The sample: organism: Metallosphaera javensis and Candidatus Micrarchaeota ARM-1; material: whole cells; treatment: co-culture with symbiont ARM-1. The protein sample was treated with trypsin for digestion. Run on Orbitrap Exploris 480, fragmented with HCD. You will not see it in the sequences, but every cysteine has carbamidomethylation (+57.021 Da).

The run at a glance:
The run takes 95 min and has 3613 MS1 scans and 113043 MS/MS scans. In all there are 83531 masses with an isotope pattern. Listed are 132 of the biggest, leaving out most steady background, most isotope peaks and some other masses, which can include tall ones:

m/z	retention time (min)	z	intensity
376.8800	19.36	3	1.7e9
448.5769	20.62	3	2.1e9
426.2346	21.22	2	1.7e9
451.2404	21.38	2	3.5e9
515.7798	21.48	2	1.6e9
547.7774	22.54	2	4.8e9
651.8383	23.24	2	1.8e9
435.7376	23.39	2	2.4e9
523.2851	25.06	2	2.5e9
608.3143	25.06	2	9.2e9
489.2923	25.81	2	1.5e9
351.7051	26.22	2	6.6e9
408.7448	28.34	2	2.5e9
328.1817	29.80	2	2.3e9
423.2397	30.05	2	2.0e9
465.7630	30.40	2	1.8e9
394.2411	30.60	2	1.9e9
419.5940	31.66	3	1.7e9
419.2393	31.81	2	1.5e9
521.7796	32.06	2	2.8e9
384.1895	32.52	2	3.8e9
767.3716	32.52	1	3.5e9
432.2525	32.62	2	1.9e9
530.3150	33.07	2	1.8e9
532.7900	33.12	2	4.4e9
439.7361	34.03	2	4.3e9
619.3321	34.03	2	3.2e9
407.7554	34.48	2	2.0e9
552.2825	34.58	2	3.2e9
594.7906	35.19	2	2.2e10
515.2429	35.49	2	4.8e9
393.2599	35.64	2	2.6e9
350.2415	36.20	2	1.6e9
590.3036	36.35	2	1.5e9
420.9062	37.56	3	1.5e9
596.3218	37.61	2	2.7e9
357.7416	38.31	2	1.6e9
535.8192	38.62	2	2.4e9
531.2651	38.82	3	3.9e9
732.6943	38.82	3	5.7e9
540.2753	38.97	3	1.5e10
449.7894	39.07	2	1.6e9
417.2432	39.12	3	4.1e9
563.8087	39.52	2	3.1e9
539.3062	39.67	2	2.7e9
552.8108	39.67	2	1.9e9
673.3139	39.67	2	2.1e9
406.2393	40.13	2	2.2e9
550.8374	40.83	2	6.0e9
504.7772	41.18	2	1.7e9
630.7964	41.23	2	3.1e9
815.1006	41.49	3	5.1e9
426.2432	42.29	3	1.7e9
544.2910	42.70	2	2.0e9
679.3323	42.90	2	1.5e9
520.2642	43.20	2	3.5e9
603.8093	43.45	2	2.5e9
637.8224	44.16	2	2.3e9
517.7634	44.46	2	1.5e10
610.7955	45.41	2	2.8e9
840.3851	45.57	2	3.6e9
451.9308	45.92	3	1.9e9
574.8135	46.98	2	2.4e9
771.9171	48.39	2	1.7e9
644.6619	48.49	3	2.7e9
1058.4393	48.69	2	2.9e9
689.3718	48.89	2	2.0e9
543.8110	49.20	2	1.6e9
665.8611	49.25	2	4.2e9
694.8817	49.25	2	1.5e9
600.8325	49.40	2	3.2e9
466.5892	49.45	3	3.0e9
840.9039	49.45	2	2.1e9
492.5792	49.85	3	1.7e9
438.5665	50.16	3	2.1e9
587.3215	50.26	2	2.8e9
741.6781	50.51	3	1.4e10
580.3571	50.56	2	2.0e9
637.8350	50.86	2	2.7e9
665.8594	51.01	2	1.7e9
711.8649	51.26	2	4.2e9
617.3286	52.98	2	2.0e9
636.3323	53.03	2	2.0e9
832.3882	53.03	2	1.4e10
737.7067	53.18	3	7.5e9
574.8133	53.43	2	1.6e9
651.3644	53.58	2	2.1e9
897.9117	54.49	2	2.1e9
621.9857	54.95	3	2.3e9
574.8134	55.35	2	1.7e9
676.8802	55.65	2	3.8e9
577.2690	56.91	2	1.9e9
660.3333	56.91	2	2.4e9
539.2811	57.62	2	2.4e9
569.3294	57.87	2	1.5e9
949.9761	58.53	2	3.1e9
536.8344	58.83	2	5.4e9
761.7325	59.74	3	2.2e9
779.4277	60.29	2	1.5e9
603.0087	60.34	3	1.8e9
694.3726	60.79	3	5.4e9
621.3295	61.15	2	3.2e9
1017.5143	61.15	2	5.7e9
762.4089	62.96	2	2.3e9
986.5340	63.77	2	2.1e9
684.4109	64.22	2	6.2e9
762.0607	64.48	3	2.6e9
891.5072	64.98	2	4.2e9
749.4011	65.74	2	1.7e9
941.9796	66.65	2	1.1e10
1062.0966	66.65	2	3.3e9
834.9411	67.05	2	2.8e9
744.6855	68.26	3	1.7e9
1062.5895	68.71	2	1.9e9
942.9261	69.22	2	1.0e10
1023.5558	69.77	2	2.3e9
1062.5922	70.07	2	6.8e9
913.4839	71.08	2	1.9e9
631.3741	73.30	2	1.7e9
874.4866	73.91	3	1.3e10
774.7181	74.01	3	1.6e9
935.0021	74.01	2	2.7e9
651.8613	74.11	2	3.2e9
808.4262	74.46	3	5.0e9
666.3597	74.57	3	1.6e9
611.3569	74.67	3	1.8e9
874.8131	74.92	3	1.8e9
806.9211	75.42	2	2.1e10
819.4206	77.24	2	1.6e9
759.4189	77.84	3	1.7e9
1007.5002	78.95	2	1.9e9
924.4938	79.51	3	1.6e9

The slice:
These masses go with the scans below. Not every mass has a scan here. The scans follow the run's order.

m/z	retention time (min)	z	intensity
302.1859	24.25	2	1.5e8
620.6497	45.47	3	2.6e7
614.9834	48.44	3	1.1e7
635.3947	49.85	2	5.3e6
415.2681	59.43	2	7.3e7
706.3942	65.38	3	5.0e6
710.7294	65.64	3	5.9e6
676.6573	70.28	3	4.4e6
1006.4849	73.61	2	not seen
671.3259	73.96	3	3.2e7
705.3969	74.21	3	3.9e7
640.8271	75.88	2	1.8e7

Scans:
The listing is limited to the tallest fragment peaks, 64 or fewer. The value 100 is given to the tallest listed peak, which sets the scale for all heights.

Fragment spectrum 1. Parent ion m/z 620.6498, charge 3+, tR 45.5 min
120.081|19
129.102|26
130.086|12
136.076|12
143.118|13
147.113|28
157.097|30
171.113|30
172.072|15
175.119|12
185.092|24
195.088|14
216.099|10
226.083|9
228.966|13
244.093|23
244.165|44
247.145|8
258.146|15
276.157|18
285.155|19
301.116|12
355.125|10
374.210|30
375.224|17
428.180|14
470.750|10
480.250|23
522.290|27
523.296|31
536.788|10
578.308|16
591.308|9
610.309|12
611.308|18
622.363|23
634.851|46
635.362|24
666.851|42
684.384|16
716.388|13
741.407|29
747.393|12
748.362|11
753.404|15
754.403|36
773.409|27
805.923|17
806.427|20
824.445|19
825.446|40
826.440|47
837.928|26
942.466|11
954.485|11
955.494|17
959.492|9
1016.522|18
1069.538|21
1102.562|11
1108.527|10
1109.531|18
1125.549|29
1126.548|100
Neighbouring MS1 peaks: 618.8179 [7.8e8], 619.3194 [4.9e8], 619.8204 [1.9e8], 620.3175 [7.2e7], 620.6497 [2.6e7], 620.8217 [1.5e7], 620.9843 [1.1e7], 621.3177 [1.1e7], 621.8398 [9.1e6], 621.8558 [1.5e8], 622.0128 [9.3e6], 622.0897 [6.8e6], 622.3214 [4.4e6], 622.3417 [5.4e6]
Annotation: y1 = 175.12, y6++ = 374.21, y8 = 959.49, y8++ = 480.25, y9++ = 536.79, y10++ = 610.31, y11++ = 666.85, y12++ = 716.39, y13++ = 773.41, y14++ = 837.93, y15+++ = 591.31, b2 = 185.09, b4 = 428.18, y8-NH3 = 942.47, y10-CH4SO++ = 578.31, y11-CH4SO++ = 634.85, y12-CH4SO++ = 684.38, y13-CH4SO++ = 741.41, a2 = 157.10
Plausible peptides: {"SPENVLM(ox)IPDSEISRR as its M+1 isotope": "secure"}

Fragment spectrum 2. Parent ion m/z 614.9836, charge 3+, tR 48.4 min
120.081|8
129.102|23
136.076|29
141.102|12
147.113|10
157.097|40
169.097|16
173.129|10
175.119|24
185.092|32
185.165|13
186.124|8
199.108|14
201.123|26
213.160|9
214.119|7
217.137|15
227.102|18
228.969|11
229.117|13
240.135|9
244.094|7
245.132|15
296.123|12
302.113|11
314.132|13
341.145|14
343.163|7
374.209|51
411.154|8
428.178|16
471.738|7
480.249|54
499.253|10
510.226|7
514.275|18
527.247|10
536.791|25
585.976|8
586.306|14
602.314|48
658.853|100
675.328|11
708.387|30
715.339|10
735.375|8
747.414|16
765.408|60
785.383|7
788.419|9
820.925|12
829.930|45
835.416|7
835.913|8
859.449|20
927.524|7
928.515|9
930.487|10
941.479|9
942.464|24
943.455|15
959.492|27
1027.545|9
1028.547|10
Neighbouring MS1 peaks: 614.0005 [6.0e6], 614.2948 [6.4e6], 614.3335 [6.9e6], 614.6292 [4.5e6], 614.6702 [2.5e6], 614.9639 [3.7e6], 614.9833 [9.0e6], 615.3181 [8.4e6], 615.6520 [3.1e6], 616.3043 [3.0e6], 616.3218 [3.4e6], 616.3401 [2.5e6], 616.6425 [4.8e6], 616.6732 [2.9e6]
Annotation: y1 = 175.12, y6 = 747.41, y6++ = 374.21, y8 = 959.49, y8++ = 480.25, y9++ = 536.79, y10++ = 602.31, y11++ = 658.85, y12++ = 708.39, y13++ = 765.41, y14++ = 829.93, y15+++ = 585.98, b2 = 185.09, b3 = 314.13, b4 = 428.18, b5 = 527.25, y8-H2O = 941.48, y8-NH3 = 942.46, y8-NH3++ = 471.74, y14-H2O++ = 820.93, b3-H2O = 296.12, b4-NH3 = 411.15, a2 = 157.10, a5 = 499.25, int. IS-CO = 173.13, int. VL-CO = 185.17, int. NV-CO = 186.12, int. PE-CO = 199.11, int. IS = 201.12, int. VL = 213.16, int. NV = 214.12, int. LM-CO = 217.14, int. PE = 227.10, int. EN = 244.09, int. LM = 245.13, int. PEN = 341.15, int. ENV = 343.16, y15+++ M+1 = 586.31
Plausible peptides: {"SPENVLMIPDSEISRR": "secure"}

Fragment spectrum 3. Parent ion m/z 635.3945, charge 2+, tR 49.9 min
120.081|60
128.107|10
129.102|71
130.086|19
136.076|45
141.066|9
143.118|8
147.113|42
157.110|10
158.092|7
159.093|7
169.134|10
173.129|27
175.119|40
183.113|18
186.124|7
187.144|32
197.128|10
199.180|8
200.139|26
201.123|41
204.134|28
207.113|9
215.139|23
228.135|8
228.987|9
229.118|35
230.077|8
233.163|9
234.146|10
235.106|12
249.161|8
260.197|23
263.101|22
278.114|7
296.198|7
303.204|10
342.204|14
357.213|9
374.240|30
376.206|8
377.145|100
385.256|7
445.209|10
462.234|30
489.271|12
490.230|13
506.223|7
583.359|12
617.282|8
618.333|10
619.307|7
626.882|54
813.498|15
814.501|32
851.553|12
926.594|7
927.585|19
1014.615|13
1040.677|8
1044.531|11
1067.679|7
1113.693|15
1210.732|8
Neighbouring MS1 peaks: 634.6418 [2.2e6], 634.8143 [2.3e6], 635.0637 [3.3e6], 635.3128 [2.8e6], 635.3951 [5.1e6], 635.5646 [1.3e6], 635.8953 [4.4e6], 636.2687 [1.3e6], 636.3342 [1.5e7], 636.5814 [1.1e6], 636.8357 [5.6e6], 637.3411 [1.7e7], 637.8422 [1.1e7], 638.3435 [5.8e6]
Annotation: y1 = 175.12, y9 = 1014.62, y10 = 1113.69, b8 = 851.55, y1-H2O = 157.11, y1-NH3 = 158.09, parent-NH3++ = 626.88
Plausible peptides: {"RVALLIGQMLR": "probable"}

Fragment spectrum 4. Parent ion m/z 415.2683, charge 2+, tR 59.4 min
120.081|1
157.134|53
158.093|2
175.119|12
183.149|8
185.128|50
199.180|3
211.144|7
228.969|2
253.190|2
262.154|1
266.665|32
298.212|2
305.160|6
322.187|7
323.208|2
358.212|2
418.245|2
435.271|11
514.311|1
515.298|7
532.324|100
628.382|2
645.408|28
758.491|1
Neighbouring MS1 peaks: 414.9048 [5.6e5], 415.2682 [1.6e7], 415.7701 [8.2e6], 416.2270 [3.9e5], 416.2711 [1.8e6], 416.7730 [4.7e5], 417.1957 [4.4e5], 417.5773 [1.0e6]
Annotation: y1 = 175.12, y2 = 322.19, y3 = 435.27, y4 = 532.32, y4++ = 266.67, y5 = 645.41, y5++ = 323.21, y6 = 758.49, b2 = 185.13, b3 = 298.21, y1-NH3 = 158.09, y2-NH3 = 305.16, y3-NH3 = 418.25, y4-H2O = 514.31, y4-NH3 = 515.30, y5-NH3 = 628.38, a2 = 157.13, int. LP-CO = 183.15, int. LP = 211.14, int. PLF = 358.21, Imm-F = 120.08
Plausible peptides: {"ALLPLFR": "secure"}

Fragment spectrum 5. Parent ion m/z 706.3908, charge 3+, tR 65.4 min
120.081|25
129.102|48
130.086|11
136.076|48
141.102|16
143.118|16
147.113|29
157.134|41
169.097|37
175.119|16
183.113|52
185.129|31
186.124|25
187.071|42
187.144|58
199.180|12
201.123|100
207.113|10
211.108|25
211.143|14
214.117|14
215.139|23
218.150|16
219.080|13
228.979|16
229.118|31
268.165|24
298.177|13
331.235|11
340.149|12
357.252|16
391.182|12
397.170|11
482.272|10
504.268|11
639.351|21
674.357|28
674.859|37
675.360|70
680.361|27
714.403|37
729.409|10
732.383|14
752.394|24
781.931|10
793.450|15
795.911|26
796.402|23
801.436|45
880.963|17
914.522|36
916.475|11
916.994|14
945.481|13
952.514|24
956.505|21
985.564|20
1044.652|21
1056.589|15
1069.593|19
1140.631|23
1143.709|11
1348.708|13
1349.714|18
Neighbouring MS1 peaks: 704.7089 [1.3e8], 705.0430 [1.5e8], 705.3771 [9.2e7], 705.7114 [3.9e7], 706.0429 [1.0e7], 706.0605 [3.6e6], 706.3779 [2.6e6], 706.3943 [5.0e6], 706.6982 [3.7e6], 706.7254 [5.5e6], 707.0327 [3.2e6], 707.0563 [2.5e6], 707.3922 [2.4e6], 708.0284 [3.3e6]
Annotation: y1 = 147.11, y3 = 391.18, y4 = 504.27, y6 = 714.40, y7 = 801.44, y8 = 914.52, y9 = 985.56, y10 = 1056.59, b2 = 186.12, b7 = 729.41, y1-H2O = 129.10, y1-NH3 = 130.09, b2-NH3 = 169.10
Plausible peptides: {"GKEVTLTIAM(ox)AAISPLIEDK as its M+1 isotope": "secure"}

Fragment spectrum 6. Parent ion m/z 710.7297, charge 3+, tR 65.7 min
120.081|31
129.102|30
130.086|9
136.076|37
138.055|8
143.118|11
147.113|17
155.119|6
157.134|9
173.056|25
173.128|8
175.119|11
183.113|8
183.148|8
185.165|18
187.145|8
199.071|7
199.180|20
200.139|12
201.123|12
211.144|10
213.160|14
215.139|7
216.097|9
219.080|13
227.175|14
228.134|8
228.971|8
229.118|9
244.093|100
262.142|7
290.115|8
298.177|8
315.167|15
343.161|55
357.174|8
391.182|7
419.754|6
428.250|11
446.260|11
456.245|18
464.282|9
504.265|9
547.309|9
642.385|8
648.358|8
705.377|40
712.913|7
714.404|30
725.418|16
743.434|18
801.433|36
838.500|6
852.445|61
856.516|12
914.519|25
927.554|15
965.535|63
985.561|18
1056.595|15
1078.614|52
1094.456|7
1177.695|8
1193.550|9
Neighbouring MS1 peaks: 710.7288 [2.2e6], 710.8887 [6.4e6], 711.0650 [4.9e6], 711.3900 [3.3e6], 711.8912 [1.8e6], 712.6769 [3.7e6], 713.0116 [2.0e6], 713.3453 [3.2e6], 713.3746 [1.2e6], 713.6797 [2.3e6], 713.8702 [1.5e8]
Annotation: y1 = 147.11, y2 = 262.14, y3 = 391.18, y4 = 504.27, y6 = 714.40, y7 = 801.43, y8 = 914.52, y9 = 985.56, y10 = 1056.60, b2 = 200.14, b4 = 428.25, b6 = 642.39, b7 = 743.43, b8 = 856.52, b9 = 927.55, b9++ = 464.28, y1-H2O = 129.10, y1-NH3 = 130.09, b2-NH3 = 183.11, b7-H2O = 725.42, b8-H2O = 838.50, b8-H2O++ = 419.75, int. AM(ox)A = 290.12, int. ISP = 298.18
Plausible peptides: {"GK(me)EVTLTIAM(ox)AAISPLIEDK": "probable"}

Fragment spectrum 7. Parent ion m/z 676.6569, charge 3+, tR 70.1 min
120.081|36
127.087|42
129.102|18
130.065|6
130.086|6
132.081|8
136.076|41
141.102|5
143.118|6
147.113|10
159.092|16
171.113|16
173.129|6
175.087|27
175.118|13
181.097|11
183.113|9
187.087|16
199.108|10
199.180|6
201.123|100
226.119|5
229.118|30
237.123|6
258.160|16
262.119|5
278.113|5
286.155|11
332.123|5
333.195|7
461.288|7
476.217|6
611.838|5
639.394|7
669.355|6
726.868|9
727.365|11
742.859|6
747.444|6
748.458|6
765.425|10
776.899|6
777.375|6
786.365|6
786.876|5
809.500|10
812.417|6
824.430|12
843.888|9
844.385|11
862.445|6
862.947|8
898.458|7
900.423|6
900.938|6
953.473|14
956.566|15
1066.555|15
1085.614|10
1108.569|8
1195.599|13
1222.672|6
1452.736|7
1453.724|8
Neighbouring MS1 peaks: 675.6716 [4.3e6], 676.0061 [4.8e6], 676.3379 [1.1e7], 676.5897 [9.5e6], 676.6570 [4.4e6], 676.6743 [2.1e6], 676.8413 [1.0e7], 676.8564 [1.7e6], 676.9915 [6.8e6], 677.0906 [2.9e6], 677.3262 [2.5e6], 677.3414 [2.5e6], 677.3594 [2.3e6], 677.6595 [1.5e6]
Annotation: y1 = 147.11, y2 = 333.20, y3 = 461.29, y6 = 824.43, y7 = 953.47, y8 = 1066.56, y9 = 1195.60, y11++ = 742.86, y12++ = 786.37, y13++ = 843.89, y14++ = 900.42, b2 = 229.12, y1-H2O = 129.10, y1-NH3 = 130.09, y12-H2O++ = 777.38, a2 = 201.12, Imm-F = 120.08, Imm-W = 159.09, y13++ M+1 = 844.39
Plausible peptides: {"DLIDSSW(ox)ELEFTDKWK": "favoured"}

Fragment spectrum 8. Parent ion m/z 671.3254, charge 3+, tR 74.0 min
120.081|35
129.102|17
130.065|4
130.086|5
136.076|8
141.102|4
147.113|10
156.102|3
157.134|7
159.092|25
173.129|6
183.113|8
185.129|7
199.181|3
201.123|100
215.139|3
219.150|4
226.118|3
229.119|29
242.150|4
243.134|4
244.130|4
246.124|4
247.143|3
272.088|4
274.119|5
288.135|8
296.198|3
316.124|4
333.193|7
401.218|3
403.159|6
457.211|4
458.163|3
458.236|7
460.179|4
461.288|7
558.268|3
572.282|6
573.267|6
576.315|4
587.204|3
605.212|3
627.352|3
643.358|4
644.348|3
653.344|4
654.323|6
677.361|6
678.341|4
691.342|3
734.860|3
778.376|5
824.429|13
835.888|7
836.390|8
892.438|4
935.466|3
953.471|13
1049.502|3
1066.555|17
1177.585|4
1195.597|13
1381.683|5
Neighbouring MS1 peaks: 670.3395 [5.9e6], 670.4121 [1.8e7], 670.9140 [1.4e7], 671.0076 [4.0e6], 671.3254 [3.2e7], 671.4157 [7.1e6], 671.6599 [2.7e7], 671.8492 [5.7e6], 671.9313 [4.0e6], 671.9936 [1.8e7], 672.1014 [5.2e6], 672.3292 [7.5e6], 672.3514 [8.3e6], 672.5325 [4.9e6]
Annotation: y1 = 147.11, y2 = 333.19, y3 = 461.29, y4 = 576.32, y5 = 677.36, y6 = 824.43, y7 = 953.47, y8 = 1066.56, y9 = 1195.60, y10 = 1381.68, y10++ = 691.34, y11++ = 734.86, y12++ = 778.38, y13++ = 835.89, y14++ = 892.44, b2 = 229.12, y1-H2O = 129.10, y1-NH3 = 130.09, y7-H2O = 935.47, y9-H2O = 1177.59, a2 = 201.12, int. EL-CO = 215.14, int. EL = 243.13, int. DK = 244.13, int. SW-CO = 246.12, int. SW = 274.12, int. SWE = 403.16, Imm-F = 120.08, Imm-W = 159.09, y13++ M+1 = 836.39
Plausible peptides: {"DLIDSSWELEFTDKWK": "secure"}

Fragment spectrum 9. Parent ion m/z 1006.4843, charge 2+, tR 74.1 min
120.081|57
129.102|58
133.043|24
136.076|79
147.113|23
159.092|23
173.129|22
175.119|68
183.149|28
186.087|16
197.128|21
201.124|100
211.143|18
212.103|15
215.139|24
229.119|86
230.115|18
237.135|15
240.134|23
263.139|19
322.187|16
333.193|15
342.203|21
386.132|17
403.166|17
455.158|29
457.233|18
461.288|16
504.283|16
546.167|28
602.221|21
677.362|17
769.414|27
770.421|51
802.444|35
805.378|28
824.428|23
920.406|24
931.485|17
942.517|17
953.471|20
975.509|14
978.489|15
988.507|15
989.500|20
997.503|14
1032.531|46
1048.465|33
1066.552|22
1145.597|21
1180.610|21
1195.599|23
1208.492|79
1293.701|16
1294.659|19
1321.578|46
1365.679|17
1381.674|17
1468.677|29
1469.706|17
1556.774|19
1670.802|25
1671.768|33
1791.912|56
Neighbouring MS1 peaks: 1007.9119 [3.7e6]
Same neutral mass as scan 8, at another charge and at about the same time. The peaks in common include that scan's y2, y3, y5, y6, y7, y8, y9 and y10.
Annotation: y1 = 147.11, y2 = 333.19, y3 = 461.29, y5 = 677.36, y6 = 824.43, y7 = 953.47, y8 = 1066.55, y9 = 1195.60, y10 = 1381.67, b2 = 229.12, b3 = 342.20, b4 = 457.23, y1-H2O = 129.10, a2 = 201.12, Imm-F = 120.08, Imm-W = 159.09
Plausible peptides: {"DLIDSSWELEFTDKWK": "secure"}

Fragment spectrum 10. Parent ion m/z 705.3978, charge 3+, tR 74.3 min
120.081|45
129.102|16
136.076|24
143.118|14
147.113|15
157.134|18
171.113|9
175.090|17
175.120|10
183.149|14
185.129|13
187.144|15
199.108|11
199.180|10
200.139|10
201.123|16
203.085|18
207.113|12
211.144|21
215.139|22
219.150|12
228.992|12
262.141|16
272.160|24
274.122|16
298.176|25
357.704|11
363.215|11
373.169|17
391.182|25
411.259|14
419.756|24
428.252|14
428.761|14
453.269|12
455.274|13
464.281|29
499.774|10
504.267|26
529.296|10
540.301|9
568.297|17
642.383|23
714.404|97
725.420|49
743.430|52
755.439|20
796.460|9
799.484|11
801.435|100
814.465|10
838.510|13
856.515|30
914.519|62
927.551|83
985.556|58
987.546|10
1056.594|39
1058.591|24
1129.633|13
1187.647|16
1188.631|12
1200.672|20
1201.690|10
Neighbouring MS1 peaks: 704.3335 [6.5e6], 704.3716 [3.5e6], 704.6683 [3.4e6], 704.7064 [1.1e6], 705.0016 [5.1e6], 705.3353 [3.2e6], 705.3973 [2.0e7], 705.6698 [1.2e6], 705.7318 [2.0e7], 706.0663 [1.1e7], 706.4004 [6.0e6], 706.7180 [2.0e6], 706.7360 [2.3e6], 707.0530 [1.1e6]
Relative to scan 6, this peptide measures about 16.00 Da lighter. The peaks in common include scan 6's y2, y3, y4, y6, y7, y8, y9 and y10.
Annotation: y1 = 147.11, y2 = 262.14, y3 = 391.18, y4 = 504.27, y6 = 714.40, y6++ = 357.70, y7 = 801.44, y8 = 914.52, y9 = 985.56, y10 = 1056.59, b2 = 200.14, b4 = 428.25, b5 = 529.30, b6 = 642.38, b7 = 743.43, b8 = 856.52, b8++ = 428.76, b9 = 927.55, b9++ = 464.28, b10 = 1058.59, b11 = 1129.63, b12 = 1200.67, y1-H2O = 129.10, y3-H2O = 373.17, b7-H2O = 725.42, b7-H2O++ = 363.22, b8-H2O = 838.51, b8-H2O++ = 419.76, b9-H2O++ = 455.27, int. IA-CO = 157.13, int. AM-CO = 175.09, int. PL-CO = 183.15, int. IA = 185.13, int. TL-CO = 187.14, int. VT = 201.12, int. AM = 203.09, int. PL = 211.14, int. TL = 215.14, int. K(me)E = 272.16, int. AMA = 274.12, int. ISP = 298.18, int. ISPL = 411.26, int. PLIE = 453.27, int. PLIED = 568.30
Plausible peptides: {"GK(me)EVTLTIAMAAISPLIEDK": "probable"}

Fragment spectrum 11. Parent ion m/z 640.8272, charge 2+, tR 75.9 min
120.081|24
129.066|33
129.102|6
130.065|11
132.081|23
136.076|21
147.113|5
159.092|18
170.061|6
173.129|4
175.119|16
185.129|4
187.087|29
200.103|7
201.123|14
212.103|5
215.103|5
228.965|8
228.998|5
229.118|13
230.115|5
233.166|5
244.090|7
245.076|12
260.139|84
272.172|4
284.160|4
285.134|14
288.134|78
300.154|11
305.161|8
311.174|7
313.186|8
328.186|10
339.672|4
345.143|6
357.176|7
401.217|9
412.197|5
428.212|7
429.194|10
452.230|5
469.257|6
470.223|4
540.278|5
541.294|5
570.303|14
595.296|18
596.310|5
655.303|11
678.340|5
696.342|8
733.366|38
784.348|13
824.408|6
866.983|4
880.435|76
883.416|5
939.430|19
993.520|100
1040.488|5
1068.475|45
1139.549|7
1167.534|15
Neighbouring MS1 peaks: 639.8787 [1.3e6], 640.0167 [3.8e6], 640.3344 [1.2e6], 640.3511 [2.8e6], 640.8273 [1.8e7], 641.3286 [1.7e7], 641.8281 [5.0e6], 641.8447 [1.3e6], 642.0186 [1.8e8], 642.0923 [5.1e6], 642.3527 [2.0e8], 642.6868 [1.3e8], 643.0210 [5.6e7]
Annotation: y1 = 175.12, y3 = 469.26, y4 = 570.30, y5 = 733.37, y6 = 880.44, y7 = 993.52, b2 = 288.13, b3 = 401.22, y2-NH3 = 305.16, y3-NH3 = 452.23, a2 = 260.14, Imm-F = 120.08, Imm-Y = 136.08, Imm-W = 159.09
Plausible peptides: {"TWLFYTFFR": "secure"}

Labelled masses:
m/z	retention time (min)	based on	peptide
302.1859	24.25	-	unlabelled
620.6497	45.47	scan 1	SPENVLM(ox)IPDSEISRR as its M+1 isotope
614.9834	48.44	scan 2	SPENVLMIPDSEISRR
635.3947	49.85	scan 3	RVALLIGQMLR
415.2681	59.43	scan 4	ALLPLFR
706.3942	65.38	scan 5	GKEVTLTIAM(ox)AAISPLIEDK as its M+1 isotope
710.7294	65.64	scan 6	GK(me)EVTLTIAM(ox)AAISPLIEDK
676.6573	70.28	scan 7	DLIDSSW(ox)ELEFTDKWK (uncertain)
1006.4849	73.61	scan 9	DLIDSSWELEFTDKWK
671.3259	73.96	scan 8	DLIDSSWELEFTDKWK
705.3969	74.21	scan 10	GK(me)EVTLTIAMAAISPLIEDK
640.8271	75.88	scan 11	TWLFYTFFR